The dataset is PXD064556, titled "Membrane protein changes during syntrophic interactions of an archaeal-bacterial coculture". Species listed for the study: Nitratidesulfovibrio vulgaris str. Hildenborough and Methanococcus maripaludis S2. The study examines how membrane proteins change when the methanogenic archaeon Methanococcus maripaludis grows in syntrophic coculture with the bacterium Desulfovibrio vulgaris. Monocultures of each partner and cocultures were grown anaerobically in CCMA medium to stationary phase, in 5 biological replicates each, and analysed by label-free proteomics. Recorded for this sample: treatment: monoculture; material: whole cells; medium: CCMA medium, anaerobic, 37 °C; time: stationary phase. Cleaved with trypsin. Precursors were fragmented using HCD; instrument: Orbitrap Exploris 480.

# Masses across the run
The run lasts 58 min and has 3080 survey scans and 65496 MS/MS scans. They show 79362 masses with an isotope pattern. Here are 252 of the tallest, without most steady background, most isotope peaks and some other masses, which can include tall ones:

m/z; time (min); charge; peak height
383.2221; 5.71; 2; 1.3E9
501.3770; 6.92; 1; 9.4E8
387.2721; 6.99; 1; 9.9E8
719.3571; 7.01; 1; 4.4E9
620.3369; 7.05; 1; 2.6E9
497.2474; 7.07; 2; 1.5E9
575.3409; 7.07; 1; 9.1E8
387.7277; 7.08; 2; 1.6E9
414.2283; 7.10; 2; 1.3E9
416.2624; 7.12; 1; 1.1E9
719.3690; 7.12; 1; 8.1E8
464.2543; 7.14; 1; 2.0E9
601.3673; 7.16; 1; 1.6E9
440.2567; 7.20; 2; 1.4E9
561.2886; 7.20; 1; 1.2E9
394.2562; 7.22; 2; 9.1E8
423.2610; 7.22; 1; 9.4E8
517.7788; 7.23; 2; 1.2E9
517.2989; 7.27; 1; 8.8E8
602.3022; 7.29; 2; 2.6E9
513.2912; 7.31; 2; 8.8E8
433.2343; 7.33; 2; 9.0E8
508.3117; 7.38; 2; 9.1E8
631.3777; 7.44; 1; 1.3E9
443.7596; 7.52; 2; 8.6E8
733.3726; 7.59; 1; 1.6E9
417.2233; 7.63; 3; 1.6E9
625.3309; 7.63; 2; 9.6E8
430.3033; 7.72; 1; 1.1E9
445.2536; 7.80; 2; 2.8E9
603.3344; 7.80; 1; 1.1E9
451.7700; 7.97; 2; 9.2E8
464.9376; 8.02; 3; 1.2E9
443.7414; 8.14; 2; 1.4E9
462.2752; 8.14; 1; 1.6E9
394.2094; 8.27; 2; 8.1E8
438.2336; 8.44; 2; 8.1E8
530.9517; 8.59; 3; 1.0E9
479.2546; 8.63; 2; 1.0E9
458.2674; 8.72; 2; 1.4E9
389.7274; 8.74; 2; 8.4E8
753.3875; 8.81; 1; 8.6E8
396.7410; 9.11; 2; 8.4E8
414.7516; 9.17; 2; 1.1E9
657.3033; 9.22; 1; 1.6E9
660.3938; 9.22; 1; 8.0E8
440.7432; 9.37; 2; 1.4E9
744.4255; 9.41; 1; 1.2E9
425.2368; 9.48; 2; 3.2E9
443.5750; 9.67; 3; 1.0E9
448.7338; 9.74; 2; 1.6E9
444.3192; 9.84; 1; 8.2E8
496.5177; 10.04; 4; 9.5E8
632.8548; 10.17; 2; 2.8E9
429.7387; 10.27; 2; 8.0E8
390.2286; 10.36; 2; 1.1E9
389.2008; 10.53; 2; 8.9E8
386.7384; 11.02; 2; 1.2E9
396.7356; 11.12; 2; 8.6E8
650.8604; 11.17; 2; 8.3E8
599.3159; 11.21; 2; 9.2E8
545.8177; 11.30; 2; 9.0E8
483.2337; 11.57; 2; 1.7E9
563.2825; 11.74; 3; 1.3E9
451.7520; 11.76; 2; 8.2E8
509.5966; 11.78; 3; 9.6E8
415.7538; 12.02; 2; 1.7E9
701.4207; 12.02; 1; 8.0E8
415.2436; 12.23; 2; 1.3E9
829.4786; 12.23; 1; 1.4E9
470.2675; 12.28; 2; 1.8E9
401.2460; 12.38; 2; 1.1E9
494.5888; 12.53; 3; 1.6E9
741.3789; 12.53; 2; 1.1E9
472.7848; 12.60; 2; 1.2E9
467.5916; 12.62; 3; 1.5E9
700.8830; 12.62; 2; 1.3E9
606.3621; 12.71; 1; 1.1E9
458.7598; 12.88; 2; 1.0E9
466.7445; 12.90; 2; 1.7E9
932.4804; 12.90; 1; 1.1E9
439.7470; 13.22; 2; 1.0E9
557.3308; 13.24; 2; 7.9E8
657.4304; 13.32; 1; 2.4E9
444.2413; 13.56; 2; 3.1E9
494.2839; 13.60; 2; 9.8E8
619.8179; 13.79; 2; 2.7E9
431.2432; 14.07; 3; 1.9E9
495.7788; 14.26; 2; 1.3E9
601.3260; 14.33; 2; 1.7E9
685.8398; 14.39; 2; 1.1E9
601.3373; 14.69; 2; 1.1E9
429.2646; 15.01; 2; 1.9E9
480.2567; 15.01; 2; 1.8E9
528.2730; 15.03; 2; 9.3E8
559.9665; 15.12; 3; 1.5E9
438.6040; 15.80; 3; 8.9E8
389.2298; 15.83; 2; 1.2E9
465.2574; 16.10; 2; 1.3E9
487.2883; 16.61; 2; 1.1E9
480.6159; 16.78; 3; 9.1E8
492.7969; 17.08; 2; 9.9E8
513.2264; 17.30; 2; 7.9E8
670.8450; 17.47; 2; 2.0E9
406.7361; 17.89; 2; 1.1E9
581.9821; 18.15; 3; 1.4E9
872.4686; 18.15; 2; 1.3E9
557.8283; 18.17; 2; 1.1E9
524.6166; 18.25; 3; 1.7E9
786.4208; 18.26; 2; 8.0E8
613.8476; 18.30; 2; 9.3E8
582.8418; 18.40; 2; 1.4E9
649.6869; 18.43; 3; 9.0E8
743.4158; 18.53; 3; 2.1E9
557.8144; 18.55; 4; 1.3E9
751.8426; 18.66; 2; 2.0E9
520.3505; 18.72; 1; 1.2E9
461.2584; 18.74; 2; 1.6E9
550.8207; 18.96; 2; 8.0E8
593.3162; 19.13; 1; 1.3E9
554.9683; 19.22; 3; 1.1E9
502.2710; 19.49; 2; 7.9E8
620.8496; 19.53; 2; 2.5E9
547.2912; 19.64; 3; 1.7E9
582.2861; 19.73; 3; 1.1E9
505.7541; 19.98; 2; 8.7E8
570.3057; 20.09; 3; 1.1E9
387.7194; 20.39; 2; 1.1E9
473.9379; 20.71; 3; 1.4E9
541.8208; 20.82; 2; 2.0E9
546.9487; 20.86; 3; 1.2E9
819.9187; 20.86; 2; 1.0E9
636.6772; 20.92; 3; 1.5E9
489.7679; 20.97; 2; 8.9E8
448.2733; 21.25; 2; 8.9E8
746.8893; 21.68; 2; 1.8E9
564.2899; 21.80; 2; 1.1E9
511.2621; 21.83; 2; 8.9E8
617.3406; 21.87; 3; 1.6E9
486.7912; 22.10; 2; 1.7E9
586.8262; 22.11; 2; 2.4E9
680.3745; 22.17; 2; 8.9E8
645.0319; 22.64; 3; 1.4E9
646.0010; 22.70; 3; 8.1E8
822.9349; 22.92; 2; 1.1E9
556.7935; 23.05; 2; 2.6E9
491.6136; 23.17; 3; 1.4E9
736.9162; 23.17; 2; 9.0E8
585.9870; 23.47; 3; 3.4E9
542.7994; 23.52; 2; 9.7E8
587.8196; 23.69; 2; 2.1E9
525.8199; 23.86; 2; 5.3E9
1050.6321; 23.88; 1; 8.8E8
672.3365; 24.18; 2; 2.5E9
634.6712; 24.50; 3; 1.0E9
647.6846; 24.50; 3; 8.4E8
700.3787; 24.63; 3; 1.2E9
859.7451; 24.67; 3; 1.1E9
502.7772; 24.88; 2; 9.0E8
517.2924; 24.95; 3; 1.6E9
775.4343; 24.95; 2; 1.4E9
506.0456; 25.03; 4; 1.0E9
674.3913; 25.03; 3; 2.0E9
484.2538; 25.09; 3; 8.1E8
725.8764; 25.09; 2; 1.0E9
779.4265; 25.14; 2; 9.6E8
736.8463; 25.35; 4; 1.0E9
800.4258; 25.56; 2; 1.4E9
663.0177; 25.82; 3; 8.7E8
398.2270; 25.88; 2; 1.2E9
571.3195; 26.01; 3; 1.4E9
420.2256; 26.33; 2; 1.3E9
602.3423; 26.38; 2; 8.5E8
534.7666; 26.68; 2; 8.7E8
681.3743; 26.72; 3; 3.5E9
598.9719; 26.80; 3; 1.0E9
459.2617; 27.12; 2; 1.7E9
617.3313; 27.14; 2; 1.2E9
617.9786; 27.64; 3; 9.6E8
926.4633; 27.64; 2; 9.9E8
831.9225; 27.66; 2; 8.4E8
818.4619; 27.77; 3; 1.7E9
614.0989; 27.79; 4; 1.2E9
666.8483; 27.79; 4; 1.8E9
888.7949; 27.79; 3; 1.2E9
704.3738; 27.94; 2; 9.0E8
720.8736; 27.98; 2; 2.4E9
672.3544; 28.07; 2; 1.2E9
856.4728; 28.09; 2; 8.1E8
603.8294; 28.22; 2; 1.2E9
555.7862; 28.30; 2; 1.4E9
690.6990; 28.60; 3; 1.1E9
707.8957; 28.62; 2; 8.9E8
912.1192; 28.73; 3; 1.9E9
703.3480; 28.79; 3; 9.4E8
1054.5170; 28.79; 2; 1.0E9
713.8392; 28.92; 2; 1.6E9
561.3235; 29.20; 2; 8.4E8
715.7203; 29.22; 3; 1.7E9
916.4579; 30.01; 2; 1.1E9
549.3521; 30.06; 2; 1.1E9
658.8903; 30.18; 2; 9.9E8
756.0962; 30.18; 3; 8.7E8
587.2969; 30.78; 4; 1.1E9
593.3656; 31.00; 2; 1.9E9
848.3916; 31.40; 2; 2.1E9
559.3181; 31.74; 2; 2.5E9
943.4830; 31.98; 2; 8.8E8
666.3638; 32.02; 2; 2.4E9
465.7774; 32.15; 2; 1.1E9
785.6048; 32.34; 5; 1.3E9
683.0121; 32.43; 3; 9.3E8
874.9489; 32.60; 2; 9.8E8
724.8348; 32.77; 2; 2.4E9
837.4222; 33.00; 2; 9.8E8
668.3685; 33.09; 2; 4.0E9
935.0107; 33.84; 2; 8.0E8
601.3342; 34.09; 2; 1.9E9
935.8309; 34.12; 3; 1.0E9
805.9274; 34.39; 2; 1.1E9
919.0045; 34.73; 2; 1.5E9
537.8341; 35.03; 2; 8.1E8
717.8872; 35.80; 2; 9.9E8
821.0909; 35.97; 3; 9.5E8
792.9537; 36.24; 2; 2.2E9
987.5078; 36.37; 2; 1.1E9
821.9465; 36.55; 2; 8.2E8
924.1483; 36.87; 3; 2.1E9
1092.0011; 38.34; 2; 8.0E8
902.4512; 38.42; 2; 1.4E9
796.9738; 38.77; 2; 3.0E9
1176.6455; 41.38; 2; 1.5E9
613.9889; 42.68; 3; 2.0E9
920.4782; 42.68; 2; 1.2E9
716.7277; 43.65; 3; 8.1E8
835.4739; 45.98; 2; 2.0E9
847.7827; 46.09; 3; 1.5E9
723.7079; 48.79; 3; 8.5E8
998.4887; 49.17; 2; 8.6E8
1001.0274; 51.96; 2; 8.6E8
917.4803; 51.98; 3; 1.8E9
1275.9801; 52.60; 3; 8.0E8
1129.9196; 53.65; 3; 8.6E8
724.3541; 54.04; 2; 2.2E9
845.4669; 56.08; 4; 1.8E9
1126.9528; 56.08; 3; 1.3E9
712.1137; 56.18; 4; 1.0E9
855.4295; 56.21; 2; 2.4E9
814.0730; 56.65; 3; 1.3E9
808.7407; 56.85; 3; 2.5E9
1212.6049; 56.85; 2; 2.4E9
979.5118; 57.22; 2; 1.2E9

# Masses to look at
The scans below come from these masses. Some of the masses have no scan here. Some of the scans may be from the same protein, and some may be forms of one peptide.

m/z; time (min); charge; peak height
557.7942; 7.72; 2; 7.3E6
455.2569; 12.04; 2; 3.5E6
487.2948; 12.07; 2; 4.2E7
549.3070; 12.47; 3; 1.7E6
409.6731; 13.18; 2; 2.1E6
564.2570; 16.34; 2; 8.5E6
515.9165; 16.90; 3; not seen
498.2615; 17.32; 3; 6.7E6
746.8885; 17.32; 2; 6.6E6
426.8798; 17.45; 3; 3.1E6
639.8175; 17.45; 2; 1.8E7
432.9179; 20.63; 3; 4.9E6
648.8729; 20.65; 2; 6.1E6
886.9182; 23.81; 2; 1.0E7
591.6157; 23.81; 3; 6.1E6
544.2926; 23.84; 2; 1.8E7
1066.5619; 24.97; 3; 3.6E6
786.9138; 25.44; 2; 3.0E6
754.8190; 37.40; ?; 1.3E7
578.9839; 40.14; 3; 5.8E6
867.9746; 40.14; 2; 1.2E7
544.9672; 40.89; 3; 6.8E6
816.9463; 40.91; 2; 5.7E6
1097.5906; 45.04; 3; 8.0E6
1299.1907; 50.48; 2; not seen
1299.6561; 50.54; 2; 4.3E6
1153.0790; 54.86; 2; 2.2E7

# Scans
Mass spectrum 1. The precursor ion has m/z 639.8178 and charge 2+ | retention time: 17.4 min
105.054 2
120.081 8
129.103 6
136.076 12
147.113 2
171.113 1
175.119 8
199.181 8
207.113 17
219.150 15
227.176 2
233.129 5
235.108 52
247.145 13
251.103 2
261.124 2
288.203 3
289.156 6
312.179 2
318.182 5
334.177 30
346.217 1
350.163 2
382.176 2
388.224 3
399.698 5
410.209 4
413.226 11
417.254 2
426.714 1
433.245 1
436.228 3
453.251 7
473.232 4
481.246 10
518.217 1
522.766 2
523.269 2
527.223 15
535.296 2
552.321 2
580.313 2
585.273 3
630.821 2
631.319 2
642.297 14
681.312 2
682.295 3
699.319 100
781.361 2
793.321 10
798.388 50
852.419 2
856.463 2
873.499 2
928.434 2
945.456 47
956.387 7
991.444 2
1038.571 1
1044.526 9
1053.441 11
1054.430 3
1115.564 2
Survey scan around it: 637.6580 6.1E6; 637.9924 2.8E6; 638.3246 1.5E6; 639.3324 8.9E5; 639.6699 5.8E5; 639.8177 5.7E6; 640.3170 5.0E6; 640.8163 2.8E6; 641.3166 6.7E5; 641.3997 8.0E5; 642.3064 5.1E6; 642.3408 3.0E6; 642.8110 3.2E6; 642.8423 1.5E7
ID: YAVFVGGGDTHR
Certainty: 0.99
Next best: n/a
Annotation: imm(F) at 120.081 | imm(Y) at 136.076 | int AV at 171.113 | y1 at 175.119 | a2 at 207.113 | int VF-CO at 219.150 | b2 at 235.108 | int VF at 247.145 | y2 at 312.179 | int AVF at 318.182 | b3 at 334.177 | y7²⁺ at 350.163 | y8²⁺ at 399.698 | y3 at 413.226 | a4 at 453.251 | y9²⁺ at 473.232 | b4 at 481.246 | y10²⁺ at 522.766 | y10²⁺ iso1 at 523.269 | a5 at 552.321 | b5 at 580.313 | y5 at 585.273 | y6 at 642.297 | y7-H2O at 681.312 | y7-NH3 at 682.295 | y7 at 699.319 | y8-NH3 at 781.361 | y8 at 798.388 | y9-NH3 at 928.434 | y9 at 945.456 | y10 at 1044.526 | y11 at 1115.564

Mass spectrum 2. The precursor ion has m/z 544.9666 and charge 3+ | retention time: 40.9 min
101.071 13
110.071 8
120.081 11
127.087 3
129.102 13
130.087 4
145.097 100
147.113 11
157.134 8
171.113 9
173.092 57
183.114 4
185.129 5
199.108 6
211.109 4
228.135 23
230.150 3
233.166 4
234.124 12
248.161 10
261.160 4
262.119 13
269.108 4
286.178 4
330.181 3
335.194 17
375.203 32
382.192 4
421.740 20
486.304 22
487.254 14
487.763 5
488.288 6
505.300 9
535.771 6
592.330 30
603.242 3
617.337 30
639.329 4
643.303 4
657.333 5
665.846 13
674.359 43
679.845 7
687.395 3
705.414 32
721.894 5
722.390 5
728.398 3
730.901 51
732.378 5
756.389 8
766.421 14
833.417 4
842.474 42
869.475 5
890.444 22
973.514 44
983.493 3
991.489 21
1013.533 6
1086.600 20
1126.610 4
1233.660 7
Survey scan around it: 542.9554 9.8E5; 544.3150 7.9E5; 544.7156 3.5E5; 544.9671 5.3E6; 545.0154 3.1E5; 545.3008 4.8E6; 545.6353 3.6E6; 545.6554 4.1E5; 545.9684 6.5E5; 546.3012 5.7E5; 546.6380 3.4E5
ID: TALNFLMHLSGISTK
Certainty: 0.99
Next best: n/a
Annotation: imm(H) at 110.071 | imm(F) at 120.081 | y1-H2O at 129.102 | y1-NH3 at 130.087 | a2 at 145.097 | y1 at 147.113 | int AL-CO at 157.134 | int GI at 171.113 | b2 at 173.092 | int AL at 185.129 | int LN at 228.135 | y2-H2O at 230.150 | int FL-CO at 233.166 | int NF-CO at 234.124 | y2 at 248.161 | int FL at 261.160 | int NF at 262.119 | int MH at 269.108 | b3 at 286.178 | y3 at 335.194 | int LNF at 375.203 | int LMH at 382.192 | y8²⁺ at 421.740 | int LNFL at 488.288 | y5 at 505.300 | y6 at 592.330 | y11²⁺ at 617.337 | y12-NH3²⁺ at 665.846 | y12²⁺ at 674.359 | y7 at 705.414 | y13-H2O²⁺ at 721.894 | y13-NH3²⁺ at 722.390 | y13²⁺ at 730.901 | y14²⁺ at 766.421 | y8 at 842.474 | y9 at 973.514 | y10 at 1086.600 | y11 at 1233.660

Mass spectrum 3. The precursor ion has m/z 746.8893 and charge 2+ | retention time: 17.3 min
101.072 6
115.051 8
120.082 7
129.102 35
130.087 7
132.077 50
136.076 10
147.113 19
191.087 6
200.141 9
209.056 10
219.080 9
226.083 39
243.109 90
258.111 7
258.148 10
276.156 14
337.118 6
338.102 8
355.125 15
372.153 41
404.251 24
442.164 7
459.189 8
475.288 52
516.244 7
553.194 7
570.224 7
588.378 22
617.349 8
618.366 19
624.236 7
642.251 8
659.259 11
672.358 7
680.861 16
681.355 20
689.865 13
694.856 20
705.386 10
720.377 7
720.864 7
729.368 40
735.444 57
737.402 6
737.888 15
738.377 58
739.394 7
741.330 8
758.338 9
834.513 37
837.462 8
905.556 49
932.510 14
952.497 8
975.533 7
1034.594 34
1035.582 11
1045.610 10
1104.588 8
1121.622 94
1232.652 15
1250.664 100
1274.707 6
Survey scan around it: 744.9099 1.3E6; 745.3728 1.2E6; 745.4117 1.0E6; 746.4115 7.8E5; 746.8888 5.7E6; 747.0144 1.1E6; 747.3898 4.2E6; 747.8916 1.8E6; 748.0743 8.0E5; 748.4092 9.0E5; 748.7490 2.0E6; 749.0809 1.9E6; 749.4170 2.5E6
ID: NQESEAVFIAKEK
Certainty: 0.99
Next best: n/a
Annotation: imm(Q) at 101.072 | imm(F) at 120.082 | y1-H2O at 129.102 | y1-NH3 at 130.087 | y1 at 147.113 | int AK at 200.141 | b2-NH3 at 226.083 | b2 at 243.109 | int QE at 258.111 | y2-H2O at 258.148 | y2 at 276.156 | b3-NH3 at 355.125 | b3 at 372.153 | y3 at 404.251 | b4-NH3 at 442.164 | b4 at 459.189 | y4 at 475.288 | b5-H2O at 570.224 | y5 at 588.378 | b6 at 659.259 | y12-H2O²⁺ at 680.861 | y12-NH3²⁺ at 681.355 | y12²⁺ at 689.865 | y6 at 735.444 | p-H2O²⁺ at 737.888 | p-NH3²⁺ at 738.377 | b7 at 758.338 | y7 at 834.513 | y8 at 905.556 | y9 at 1034.594 | y10-NH3 at 1104.588 | y10 at 1121.622 | y11-H2O at 1232.652 | y11 at 1250.664

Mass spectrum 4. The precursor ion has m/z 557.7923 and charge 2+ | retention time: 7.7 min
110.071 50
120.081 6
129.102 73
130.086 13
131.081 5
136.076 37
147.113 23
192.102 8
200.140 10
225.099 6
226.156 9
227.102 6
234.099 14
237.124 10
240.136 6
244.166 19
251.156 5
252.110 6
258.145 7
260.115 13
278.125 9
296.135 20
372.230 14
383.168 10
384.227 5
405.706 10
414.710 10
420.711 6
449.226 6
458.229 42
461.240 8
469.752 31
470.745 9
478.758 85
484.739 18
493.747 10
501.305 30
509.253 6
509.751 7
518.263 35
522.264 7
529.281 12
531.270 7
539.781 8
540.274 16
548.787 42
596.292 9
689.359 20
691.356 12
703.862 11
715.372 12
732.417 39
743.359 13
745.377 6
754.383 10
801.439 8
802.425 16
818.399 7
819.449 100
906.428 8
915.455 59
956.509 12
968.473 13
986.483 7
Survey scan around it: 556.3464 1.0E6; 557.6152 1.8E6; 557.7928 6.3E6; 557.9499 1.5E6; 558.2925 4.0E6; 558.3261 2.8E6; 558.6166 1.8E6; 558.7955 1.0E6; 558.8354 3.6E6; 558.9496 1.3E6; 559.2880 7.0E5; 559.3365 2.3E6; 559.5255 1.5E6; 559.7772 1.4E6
ID: AKPETGELNR
Certainty: 0.35
Next best: n/a
Annotation: b2 at 200.140 | y8-H2O²⁺ at 449.226 | y8²⁺ at 458.229 | b9²⁺ at 470.745 | p-H2O²⁺ at 548.787 | y6 at 689.359 | y7 at 818.399 | y8 at 915.455

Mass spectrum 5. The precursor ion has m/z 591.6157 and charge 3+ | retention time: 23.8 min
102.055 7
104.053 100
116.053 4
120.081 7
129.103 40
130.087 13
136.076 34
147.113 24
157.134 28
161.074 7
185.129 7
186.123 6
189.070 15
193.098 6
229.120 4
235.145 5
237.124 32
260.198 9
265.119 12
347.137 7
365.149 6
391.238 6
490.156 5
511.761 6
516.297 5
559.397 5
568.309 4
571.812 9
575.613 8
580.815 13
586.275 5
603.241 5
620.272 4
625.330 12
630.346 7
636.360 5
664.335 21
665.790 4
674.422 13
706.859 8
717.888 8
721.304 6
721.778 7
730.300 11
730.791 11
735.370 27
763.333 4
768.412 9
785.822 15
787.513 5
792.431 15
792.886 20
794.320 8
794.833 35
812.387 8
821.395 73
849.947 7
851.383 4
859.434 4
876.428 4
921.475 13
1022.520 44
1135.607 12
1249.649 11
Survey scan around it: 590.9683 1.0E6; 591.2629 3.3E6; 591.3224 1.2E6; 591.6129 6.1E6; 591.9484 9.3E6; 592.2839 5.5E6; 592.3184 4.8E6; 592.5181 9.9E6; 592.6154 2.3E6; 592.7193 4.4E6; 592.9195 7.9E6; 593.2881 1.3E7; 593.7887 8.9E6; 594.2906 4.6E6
ID: MGDGYNITEKGSEMLK
Certainty: 0.99
Next best: n/a
Annotation: imm(E) at 102.055 | imm(M) at 104.053 | y1-H2O at 129.103 | y1-NH3 at 130.087 | imm(Y) at 136.076 | y1 at 147.113 | a2 at 161.074 | int KG at 186.123 | b2 at 189.070 | y2 at 260.198 | y3 at 391.238 | y9²⁺ at 511.761 | y10²⁺ at 568.309 | y11²⁺ at 625.330 | y6 at 664.335 | y12²⁺ at 706.859 | y13²⁺ at 735.370 | y7 at 792.431 | y14²⁺ at 792.886 | y15-H2O²⁺ at 812.387 | y15²⁺ at 821.395 | y8 at 921.475 | y9 at 1022.520 | y10 at 1135.607 | y11 at 1249.649

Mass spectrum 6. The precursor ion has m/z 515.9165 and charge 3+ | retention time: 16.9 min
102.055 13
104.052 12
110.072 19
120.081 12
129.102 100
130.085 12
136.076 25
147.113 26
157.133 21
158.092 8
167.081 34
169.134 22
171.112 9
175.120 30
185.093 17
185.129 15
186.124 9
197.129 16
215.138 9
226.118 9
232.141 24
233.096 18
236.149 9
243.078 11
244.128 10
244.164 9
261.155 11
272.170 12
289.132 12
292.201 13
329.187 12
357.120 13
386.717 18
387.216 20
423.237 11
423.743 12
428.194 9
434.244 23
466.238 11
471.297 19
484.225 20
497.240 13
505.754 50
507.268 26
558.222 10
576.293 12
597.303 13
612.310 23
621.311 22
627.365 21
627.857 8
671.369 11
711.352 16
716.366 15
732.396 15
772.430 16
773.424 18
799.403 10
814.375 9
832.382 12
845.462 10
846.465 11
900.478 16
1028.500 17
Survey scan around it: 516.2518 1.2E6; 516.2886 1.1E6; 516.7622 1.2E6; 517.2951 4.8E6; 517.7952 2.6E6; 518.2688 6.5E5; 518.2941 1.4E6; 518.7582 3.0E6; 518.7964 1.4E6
ID: none found

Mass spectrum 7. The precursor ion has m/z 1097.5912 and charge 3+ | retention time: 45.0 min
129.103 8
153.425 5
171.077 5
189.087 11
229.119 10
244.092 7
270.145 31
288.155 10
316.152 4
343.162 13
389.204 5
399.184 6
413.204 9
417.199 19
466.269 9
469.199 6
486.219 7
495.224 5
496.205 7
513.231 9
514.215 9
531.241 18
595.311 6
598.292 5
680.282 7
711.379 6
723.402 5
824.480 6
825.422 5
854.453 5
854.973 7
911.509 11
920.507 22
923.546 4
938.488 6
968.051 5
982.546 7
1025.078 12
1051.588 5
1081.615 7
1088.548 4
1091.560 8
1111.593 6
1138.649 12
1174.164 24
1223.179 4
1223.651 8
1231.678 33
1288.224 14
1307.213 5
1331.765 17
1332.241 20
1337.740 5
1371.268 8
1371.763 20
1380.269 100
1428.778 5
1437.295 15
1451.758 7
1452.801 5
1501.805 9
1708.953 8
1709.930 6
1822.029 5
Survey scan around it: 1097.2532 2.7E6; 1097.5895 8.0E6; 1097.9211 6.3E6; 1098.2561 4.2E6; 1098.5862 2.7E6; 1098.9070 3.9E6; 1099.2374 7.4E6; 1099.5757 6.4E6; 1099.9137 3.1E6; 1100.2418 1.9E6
ID: none found

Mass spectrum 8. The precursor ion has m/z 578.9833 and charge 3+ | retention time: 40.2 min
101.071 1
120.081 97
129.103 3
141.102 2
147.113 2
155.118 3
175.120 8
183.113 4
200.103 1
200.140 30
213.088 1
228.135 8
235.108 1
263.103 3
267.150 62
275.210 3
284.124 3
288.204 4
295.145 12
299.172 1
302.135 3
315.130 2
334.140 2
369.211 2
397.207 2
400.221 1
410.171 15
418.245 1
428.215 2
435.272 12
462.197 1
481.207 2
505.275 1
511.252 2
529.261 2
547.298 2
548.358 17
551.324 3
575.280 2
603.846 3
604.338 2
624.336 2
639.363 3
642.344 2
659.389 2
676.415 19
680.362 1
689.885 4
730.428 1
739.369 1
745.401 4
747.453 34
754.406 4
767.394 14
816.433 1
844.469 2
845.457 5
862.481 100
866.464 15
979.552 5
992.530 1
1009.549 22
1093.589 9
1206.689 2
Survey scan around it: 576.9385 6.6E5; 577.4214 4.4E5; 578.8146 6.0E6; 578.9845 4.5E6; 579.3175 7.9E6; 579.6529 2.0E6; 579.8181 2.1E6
ID: NIETALNIVSEFEKK
Certainty: 0.99
Next best: n/a
Annotation: imm(F) at 120.081 | y1-H2O at 129.103 | y1 at 147.113 | a2 at 200.140 | b2 at 228.135 | y2 at 275.210 | int ETA-H2O at 284.124 | int ALN at 299.172 | int ETA at 302.135 | int TALN at 400.221 | b5-H2O at 511.252 | b5 at 529.261 | y9²⁺ at 547.298 | y4 at 551.324 | y10²⁺ at 603.846 | b6-H2O at 624.336 | y11²⁺ at 639.363 | b6 at 642.344 | y5 at 680.362 | y12²⁺ at 689.885 | b7-NH3 at 739.369 | y13-H2O²⁺ at 745.401 | y13²⁺ at 754.406 | y6 at 767.394 | y7 at 866.464 | y8 at 979.552 | y9 at 1093.589 | y10 at 1206.689
Likely interfering peptide: FFDAQLFLR, charge 2, m/z 578.81; its peaks: y1 at 175.120 | y2 at 288.204 | b2 at 295.145 | b3 at 410.171 | y3 at 435.272 | b4 at 481.207 | y4 at 548.358 | y5 at 676.415 | y6 at 747.453 | y7 at 862.481 | y8 at 1009.549

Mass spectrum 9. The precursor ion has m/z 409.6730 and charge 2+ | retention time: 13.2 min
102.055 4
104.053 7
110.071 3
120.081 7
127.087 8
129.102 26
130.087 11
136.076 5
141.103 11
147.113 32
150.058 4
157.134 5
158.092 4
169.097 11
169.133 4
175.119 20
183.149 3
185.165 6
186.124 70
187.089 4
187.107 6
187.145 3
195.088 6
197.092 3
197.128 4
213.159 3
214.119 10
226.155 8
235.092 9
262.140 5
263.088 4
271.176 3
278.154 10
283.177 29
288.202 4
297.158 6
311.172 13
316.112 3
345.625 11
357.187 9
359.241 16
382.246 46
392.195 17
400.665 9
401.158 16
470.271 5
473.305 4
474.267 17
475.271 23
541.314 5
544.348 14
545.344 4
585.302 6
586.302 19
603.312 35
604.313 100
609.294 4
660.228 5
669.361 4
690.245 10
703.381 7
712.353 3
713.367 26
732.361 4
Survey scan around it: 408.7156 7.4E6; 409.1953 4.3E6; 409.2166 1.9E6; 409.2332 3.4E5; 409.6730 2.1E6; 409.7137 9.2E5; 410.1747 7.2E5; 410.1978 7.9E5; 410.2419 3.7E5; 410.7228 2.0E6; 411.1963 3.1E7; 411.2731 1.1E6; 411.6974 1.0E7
ID: no confident match

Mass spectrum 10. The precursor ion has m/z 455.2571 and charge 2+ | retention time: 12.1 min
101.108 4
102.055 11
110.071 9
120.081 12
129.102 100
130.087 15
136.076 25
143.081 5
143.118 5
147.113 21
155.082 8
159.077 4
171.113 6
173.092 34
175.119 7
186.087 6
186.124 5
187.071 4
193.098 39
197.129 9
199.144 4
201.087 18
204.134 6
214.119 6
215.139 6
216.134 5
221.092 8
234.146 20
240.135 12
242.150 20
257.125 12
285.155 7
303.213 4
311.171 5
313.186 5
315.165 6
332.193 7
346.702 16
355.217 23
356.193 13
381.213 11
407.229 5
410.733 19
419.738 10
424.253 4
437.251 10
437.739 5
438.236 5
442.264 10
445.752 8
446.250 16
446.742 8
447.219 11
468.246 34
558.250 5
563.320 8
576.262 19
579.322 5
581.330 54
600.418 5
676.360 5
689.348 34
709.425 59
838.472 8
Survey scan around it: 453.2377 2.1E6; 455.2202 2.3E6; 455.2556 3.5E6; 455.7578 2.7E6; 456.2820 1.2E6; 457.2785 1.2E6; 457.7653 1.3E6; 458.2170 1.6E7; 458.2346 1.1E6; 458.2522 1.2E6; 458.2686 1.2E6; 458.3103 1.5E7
ID: AEKLSFSK
Certainty: 0.99
Next best: n/a
Annotation: imm(K) at 101.108 | imm(E) at 102.055 | imm(F) at 120.081 | y1-H2O at 129.102 | y1-NH3 at 130.087 | y1 at 147.113 | a2 at 173.092 | b2 at 201.087 | y2-H2O at 216.134 | y2 at 234.146 | b3-H2O at 311.171 | y6-NH3²⁺ at 346.702 | y6²⁺ at 355.217 | y3 at 381.213 | y7-H2O²⁺ at 410.733 | y7²⁺ at 419.738 | b4-H2O at 424.253 | b4 at 442.264 | p-H2O²⁺ at 446.250 | p-NH3²⁺ at 446.742 | y4 at 468.246 | y5-H2O at 563.320 | y5 at 581.330 | y6 at 709.425 | y7 at 838.472
Likely interfering peptide: GYLEDQGK, charge 2, m/z 455.22; its peaks: y2 at 204.134 | b2 at 221.092 | y3 at 332.193 | y4 at 447.219 | y5 at 576.262 | y6 at 689.348

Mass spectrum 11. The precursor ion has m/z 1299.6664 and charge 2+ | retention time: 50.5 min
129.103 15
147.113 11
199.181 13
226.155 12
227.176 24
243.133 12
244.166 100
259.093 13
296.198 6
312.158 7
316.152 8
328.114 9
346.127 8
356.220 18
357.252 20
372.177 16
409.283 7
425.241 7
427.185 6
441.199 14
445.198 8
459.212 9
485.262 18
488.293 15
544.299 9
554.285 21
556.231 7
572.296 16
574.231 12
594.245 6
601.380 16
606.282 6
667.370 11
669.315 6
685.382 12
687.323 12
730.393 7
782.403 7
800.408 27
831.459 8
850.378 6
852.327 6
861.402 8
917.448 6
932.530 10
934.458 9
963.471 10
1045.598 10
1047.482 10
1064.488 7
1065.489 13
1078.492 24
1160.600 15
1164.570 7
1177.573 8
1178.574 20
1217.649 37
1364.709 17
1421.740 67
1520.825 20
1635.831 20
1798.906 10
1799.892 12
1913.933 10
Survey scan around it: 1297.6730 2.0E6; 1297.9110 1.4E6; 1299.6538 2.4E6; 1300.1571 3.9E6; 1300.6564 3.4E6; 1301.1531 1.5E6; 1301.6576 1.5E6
ID: ILEESLDYDVGFGDLTTELMIPK
Certainty: 0.90
Next best: n/a
Annotation: y1-H2O at 129.103 | y1 at 147.113 | a2 at 199.181 | y2-H2O at 226.155 | b2 at 227.176 | int LE at 243.133 | y2 at 244.166 | int EE at 259.093 | int SLD at 316.152 | int EES-H2O at 328.114 | int EES at 346.127 | b3 at 356.220 | y3 at 357.252 | int LEE at 372.177 | int LEES at 459.212 | b4 at 485.262 | y4 at 488.293 | a5 at 544.299 | b5-H2O at 554.285 | b5 at 572.296 | y5 at 601.380 | b6-H2O at 667.370 | b6 at 685.382 | b7-H2O at 782.403 | b7 at 800.408 | y7 at 831.459 | y8 at 932.530 | b8 at 963.471 | y9 at 1045.598 | b9 at 1078.492 | b10 at 1177.573 | y11 at 1217.649 | y12 at 1364.709 | y13 at 1421.740 | y14 at 1520.825 | y15 at 1635.831 | y16 at 1798.906 | y17 at 1913.933

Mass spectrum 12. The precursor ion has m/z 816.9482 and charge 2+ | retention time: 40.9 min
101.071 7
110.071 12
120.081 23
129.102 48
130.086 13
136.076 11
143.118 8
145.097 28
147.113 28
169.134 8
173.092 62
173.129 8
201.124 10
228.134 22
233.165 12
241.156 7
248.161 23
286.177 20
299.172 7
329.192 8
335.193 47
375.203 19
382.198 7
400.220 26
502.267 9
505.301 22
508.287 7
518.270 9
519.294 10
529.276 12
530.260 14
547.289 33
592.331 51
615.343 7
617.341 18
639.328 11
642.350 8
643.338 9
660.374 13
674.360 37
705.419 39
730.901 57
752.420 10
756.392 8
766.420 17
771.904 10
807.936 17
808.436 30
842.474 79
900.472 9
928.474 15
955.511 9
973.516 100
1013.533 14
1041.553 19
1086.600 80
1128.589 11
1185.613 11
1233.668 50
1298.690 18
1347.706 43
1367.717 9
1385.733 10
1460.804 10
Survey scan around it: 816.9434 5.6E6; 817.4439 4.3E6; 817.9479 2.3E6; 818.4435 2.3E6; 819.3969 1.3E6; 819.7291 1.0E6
The same neutral mass as scan 2, at another charge and at about the same time. The peaks in common include that scan's y8, y9, y10, y11, y11²⁺, y12²⁺, y13²⁺ and y14²⁺.
ID: TALNFLMHLSGISTK
Certainty: 0.99
Next best: n/a
Annotation: imm(H) at 110.071 | imm(F) at 120.081 | y1-H2O at 129.102 | y1-NH3 at 130.086 | a2 at 145.097 | y1 at 147.113 | b2 at 173.092 | int LS-CO at 173.129 | int LS at 201.124 | int LN at 228.134 | y2 at 248.161 | b3 at 286.177 | int ALN at 299.172 | y3 at 335.193 | int LNF at 375.203 | b4 at 400.220 | y5 at 505.301 | a5 at 519.294 | b5-H2O at 529.276 | b5-NH3 at 530.260 | b5 at 547.289 | y6 at 592.331 | y11²⁺ at 617.341 | b6 at 660.374 | y12²⁺ at 674.360 | y7 at 705.419 | y13²⁺ at 730.901 | y14²⁺ at 766.420 | p-H2O²⁺ at 807.936 | p-NH3²⁺ at 808.436 | y8 at 842.474 | a8 at 900.472 | b8 at 928.474 | y9-H2O at 955.511 | y9 at 973.516 | b9 at 1041.553 | y10 at 1086.600 | b10 at 1128.589 | b11 at 1185.613 | y11 at 1233.668 | b12 at 1298.690 | y12 at 1347.706 | b13-H2O at 1367.717 | b13 at 1385.733 | y13 at 1460.804

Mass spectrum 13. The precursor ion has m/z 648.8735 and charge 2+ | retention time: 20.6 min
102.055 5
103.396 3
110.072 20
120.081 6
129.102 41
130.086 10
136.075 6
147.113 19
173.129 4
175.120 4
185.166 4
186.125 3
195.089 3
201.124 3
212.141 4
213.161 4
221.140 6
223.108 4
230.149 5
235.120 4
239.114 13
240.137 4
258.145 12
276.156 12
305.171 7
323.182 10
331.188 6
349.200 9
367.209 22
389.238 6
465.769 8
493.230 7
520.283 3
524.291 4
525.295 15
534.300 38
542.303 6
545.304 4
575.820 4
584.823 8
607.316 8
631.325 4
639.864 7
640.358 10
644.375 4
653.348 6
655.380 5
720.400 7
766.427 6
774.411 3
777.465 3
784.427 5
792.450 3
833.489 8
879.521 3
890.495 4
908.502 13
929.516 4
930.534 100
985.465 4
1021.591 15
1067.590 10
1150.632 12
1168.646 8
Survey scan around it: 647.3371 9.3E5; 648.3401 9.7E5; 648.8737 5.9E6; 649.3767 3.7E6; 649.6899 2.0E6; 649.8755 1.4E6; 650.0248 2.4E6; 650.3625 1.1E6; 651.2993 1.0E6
ID: KTHPLLSMIEK
Certainty: 0.99
Next best: n/a
Annotation: imm(E) at 102.055 | imm(H) at 110.072 | y1-H2O at 129.102 | y1-NH3 at 130.086 | y1 at 147.113 | int LS-CO at 173.129 | int LS at 201.124 | b2-H2O at 212.141 | b2 at 230.149 | int HP at 235.120 | int TH at 239.114 | y2-H2O at 258.145 | y2 at 276.156 | b3-H2O at 349.200 | b3 at 367.209 | y3 at 389.238 | y8²⁺ at 465.769 | y4 at 520.283 | y9-H2O²⁺ at 525.295 | y9²⁺ at 534.300 | int PLLSM at 542.303 | b10²⁺ at 575.820 | y10²⁺ at 584.823 | y5 at 607.316 | p-H2O²⁺ at 639.864 | p-NH3²⁺ at 640.358 | y6 at 720.400 | b7 at 777.465 | y7 at 833.489 | b8-H2O at 890.495 | b8 at 908.502 | y8 at 930.534 | b9 at 1021.591 | y9 at 1067.590 | b10 at 1150.632 | y10 at 1168.646

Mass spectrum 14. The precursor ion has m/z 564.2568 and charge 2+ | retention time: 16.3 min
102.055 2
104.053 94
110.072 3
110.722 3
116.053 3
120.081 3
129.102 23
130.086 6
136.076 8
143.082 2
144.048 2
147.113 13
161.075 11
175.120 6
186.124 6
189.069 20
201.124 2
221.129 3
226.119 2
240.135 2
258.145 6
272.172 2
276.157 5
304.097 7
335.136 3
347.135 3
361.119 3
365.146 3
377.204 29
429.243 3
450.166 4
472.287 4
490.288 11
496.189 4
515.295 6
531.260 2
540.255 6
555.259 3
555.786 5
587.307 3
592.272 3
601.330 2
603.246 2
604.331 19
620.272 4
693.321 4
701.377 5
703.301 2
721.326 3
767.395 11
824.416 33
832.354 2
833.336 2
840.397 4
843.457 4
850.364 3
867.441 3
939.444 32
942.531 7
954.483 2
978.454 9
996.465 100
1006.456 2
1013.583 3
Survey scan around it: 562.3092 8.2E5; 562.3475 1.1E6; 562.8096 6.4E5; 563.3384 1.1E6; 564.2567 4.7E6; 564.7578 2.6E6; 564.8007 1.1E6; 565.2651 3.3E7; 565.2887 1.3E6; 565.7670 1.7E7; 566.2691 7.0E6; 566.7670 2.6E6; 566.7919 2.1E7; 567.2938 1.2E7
Against scan 5, the neutral mass is about 645.33 Da lighter. The peaks in common include that scan's b2 and y1. Moved by the same mass: scan 5's y9 to 377.204 (y3 here), y10 to 490.288 (y4 here), y11 to 604.331 (y5 here).
ID: MGDGYNITEK
Certainty: 0.99
Next best: n/a
Annotation: imm(E) at 102.055 | imm(M) at 104.053 | y1-H2O at 129.102 | y1-NH3 at 130.086 | imm(Y) at 136.076 | y1 at 147.113 | a2 at 161.075 | b2 at 189.069 | y2-H2O at 258.145 | y2 at 276.157 | b3 at 304.097 | int GYN at 335.136 | b4 at 361.119 | y3 at 377.204 | int DGYN at 450.166 | y4 at 490.288 | y5-NH3 at 587.307 | y5 at 604.331 | y6 at 767.395 | y7 at 824.416 | y8 at 939.444 | y9-H2O at 978.454 | y9 at 996.465

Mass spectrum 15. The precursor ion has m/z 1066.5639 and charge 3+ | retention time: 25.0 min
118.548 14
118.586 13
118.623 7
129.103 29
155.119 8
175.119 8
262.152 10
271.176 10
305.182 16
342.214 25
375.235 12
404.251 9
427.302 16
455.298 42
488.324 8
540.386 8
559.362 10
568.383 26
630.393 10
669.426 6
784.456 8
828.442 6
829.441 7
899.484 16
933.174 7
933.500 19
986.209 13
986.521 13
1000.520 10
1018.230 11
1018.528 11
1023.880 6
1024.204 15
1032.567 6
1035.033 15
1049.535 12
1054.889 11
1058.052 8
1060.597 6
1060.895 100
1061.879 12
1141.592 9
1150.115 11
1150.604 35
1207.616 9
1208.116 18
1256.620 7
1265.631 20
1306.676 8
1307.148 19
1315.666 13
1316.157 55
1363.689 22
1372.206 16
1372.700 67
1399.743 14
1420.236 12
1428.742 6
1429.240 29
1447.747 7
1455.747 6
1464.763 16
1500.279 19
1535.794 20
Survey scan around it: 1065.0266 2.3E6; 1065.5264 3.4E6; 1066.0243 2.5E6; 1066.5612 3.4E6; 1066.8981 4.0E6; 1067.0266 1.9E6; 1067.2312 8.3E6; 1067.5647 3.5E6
ID: not identified

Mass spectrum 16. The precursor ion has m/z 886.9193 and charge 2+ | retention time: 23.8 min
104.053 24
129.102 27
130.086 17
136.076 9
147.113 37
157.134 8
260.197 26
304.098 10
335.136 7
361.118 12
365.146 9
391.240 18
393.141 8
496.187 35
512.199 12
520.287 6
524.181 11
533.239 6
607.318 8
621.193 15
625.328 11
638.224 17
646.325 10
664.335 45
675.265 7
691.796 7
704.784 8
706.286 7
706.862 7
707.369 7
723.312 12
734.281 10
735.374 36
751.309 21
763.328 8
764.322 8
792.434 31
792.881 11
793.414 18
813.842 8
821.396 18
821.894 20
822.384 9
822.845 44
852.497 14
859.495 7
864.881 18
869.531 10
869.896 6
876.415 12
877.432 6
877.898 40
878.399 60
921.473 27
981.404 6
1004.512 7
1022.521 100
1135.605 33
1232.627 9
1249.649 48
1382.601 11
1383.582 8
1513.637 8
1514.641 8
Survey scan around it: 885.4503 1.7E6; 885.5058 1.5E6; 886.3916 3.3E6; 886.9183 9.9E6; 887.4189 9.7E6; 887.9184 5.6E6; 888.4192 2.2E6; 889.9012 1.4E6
The same neutral mass as scan 5, at another charge and at about the same time. The peaks in common include that scan's y9, y10, y11, y11²⁺, y12²⁺, y13²⁺, y14²⁺ and y15²⁺.
ID: MGDGYNITEKGSEMLK
Certainty: 0.99
Next best: n/a
Annotation: imm(M) at 104.053 | y1-H2O at 129.102 | y1-NH3 at 130.086 | imm(Y) at 136.076 | y1 at 147.113 | y2 at 260.197 | b3 at 304.098 | int GYN at 335.136 | b4 at 361.118 | y3 at 391.240 | int GDGY at 393.141 | a5 at 496.187 | y4 at 520.287 | b5 at 524.181 | y5 at 607.318 | b6-NH3 at 621.193 | y11²⁺ at 625.328 | b6 at 638.224 | y6-H2O at 646.325 | y6 at 664.335 | b13²⁺ at 691.796 | y12²⁺ at 706.862 | y12²⁺ iso1 at 707.369 | a7 at 723.312 | b7-NH3 at 734.281 | y13²⁺ at 735.374 | b7 at 751.309 | y7 at 792.434 | y14²⁺ at 792.881 | y15²⁺ at 821.396 | y15²⁺ iso1 at 821.894 | p-H2O²⁺ at 877.898 | p-NH3²⁺ at 878.399 | y8 at 921.473 | b9 at 981.404 | y9-H2O at 1004.512 | y9 at 1022.521 | y10 at 1135.605 | y11-NH3 at 1232.627 | y11 at 1249.649 | b13 at 1382.601 | b14 at 1513.637 | b14 iso1 at 1514.641

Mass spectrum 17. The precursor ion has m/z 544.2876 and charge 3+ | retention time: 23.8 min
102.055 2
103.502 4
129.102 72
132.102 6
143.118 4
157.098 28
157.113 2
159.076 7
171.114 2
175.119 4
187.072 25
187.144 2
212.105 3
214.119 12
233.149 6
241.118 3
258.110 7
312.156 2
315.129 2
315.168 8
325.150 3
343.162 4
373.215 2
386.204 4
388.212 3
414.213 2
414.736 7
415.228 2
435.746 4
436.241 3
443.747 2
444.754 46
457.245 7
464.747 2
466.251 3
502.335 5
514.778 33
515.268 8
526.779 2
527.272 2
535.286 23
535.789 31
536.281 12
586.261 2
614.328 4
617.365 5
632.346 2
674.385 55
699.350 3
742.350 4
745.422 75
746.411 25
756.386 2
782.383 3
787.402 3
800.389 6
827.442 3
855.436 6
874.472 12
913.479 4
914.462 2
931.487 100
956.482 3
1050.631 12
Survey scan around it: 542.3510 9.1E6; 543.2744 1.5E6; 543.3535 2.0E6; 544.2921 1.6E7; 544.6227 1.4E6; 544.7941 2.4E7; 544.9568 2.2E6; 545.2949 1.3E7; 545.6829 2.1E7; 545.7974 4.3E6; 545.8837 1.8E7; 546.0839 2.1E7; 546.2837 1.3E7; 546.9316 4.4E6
ID: not identified

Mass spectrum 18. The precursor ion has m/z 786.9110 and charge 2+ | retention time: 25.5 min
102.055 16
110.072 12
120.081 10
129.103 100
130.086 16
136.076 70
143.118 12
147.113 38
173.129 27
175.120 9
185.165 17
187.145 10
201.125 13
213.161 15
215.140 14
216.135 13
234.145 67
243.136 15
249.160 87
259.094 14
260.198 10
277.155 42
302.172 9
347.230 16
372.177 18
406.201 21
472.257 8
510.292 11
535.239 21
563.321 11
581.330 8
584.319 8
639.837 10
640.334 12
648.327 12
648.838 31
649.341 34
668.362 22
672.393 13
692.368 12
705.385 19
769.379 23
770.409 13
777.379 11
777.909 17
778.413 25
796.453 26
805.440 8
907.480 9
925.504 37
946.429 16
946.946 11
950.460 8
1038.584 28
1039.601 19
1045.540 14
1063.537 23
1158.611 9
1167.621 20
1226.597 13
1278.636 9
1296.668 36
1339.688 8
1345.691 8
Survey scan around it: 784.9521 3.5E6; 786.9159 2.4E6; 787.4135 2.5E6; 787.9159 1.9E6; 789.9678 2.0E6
ID: YLEELEKSAYISK
Certainty: 0.99
Next best: n/a
Annotation: imm(E) at 102.055 | y1-H2O at 129.103 | y1-NH3 at 130.086 | imm(Y) at 136.076 | y1 at 147.113 | int IS-CO at 173.129 | int IS at 201.125 | int LE-CO at 215.140 | y2-H2O at 216.135 | y2 at 234.145 | int LE at 243.136 | a2 at 249.160 | int EE at 259.094 | b2 at 277.155 | y3 at 347.230 | int LEE at 372.177 | b3 at 406.201 | y4 at 510.292 | b4 at 535.239 | y5-H2O at 563.321 | y5 at 581.330 | y10²⁺ at 584.319 | y11-H2O²⁺ at 639.837 | y11-NH3²⁺ at 640.334 | b5 at 648.327 | y11²⁺ at 648.838 | y11²⁺ iso1 at 649.341 | y6 at 668.362 | y12²⁺ at 705.385 | b6 at 777.379 | p-H2O²⁺ at 777.909 | p-H2O²⁺ iso1 at 778.413 | y7 at 796.453 | y8-H2O at 907.480 | y8 at 925.504 | y9 at 1038.584 | b9 at 1063.537 | y10 at 1167.621 | b10 at 1226.597 | y11 at 1296.668 | b11 at 1339.688

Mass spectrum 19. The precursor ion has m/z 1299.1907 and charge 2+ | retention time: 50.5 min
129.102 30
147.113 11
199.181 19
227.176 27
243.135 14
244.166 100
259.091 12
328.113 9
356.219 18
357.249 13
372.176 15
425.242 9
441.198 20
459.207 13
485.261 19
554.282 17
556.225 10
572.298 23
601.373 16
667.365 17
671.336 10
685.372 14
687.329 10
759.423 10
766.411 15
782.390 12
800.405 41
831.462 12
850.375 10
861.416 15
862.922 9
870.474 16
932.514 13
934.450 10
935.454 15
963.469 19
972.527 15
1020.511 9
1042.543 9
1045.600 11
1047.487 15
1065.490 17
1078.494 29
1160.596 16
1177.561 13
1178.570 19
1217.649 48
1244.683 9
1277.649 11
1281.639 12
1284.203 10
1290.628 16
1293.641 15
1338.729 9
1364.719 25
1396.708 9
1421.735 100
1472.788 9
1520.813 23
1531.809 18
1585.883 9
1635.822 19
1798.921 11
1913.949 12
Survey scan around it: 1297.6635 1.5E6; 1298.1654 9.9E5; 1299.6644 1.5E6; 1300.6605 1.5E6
ID: ILKESLDYDVGFGDLTTELMIPK
Certainty: 0.90
Next best: n/a
Annotation: y1-H2O at 129.102 | y1 at 147.113 | a2 at 199.181 | b2 at 227.176 | int EL at 243.135 | y2 at 244.166 | y3 at 357.249 | y5 at 601.373 | y7 at 831.462 | y8 at 932.514 | y9 at 1045.600 | y11 at 1217.649 | y12 at 1364.719 | y13 at 1421.735 | y14 at 1520.813 | y15 at 1635.822 | y17 at 1913.949

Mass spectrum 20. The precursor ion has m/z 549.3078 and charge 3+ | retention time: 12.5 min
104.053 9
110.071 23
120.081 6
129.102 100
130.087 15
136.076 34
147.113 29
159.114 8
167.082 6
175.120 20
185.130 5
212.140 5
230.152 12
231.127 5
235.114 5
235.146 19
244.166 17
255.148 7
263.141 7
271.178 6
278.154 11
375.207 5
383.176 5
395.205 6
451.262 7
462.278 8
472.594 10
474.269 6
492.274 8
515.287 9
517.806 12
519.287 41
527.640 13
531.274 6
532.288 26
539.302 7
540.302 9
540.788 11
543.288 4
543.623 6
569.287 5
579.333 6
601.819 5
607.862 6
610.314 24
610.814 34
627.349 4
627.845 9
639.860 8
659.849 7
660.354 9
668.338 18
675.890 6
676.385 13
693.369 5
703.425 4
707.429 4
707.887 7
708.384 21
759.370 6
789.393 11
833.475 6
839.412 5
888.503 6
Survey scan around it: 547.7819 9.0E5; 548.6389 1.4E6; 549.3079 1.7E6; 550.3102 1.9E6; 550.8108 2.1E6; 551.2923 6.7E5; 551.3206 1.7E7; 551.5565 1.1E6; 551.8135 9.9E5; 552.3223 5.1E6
ID: unassigned

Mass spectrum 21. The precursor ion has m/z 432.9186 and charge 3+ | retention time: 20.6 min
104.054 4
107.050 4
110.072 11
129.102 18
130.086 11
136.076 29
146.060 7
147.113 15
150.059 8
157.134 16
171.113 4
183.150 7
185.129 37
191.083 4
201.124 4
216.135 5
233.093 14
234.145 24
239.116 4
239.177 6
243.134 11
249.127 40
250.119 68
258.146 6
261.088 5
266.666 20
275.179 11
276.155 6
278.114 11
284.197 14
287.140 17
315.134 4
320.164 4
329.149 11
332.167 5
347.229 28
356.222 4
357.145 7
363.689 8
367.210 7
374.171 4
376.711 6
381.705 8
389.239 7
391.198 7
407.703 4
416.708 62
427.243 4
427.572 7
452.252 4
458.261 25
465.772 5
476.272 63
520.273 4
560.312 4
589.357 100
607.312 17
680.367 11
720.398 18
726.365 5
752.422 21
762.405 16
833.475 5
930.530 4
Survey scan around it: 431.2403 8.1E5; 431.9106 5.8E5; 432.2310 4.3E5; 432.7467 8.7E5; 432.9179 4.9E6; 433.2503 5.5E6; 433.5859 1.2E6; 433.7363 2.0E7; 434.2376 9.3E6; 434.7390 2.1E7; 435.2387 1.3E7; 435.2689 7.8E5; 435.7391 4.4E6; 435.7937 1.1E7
Same neutral mass as scan 13, at another charge and at about the same time. Shared peaks include that scan's y2, y3, y4, y5, y6, y7, y8 and y8²⁺.
ID: KTHPLLSMIEK
Certainty: 0.90
Next best: n/a
Annotation: imm(M) at 104.054 | imm(H) at 110.072 | y1-H2O at 129.102 | y1-NH3 at 130.086 | y1 at 147.113 | y2-H2O at 258.146 | y2 at 276.155 | b3 at 367.210 | y3 at 389.239 | p-NH3³⁺ at 427.243 | y8²⁺ at 465.772 | y4 at 520.273 | b5-NH3 at 560.312 | y5 at 607.312 | y6 at 720.398 | y7 at 833.475 | y8 at 930.530

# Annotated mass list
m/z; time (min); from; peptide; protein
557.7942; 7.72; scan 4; AKPETGELNR (only a guess); ArnR1-like winged helix-turn-helix domain-containing protein (Q6M0Q4), if the peptide is right
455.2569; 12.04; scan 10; AEKLSFSK; nadC
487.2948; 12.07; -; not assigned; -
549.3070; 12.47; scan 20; not assigned; -
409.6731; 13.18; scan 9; not assigned; -
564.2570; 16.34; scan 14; MGDGYNITEK; ArnR1-like winged helix-turn-helix domain-containing protein (Q6M0Q4)
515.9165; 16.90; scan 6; not assigned; -
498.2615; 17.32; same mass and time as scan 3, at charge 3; NQESEAVFIAKEK; nadC
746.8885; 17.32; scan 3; NQESEAVFIAKEK; nadC
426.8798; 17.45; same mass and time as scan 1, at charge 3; YAVFVGGGDTHR; nadC
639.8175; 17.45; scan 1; YAVFVGGGDTHR; nadC
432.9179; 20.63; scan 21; KTHPLLSMIEK; nadC
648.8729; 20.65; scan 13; KTHPLLSMIEK; nadC
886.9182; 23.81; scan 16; MGDGYNITEKGSEMLK; ArnR1-like winged helix-turn-helix domain-containing protein (Q6M0Q4)
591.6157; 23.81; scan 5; MGDGYNITEKGSEMLK; ArnR1-like winged helix-turn-helix domain-containing protein (Q6M0Q4)
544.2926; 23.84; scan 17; not assigned; -
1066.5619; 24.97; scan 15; not assigned; -
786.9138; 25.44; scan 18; YLEELEKSAYISK; ArnR1-like winged helix-turn-helix domain-containing protein (Q6M0Q4)
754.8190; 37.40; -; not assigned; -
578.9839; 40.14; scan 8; NIETALNIVSEFEKK; nadC
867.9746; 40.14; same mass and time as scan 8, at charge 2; NIETALNIVSEFEKK; nadC
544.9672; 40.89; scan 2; TALNFLMHLSGISTK; nadC
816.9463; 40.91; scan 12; TALNFLMHLSGISTK; nadC
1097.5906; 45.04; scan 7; not assigned; -
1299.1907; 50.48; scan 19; ILKESLDYDVGFGDLTTELMIPK; a variant or close relative of nadC
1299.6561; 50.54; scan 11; ILEESLDYDVGFGDLTTELMIPK; nadC
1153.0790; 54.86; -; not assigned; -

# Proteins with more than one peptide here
- Scans 1, 2, 3, 8, 10, 11, 12, 13, 19 and 21: 8 peptides of Nicotinate-nucleotide pyrophosphorylase [carboxylating] (nadC, Q6LYV8) or of its close relatives.
- Scans 5, 14, 16 and 18: 3 peptides of ArnR1-like winged helix-turn-helix domain-containing protein (MMP0215, Q6M0Q4). These scans cover residues 105-133 of its 136 residues. Scan 4 may belong here too.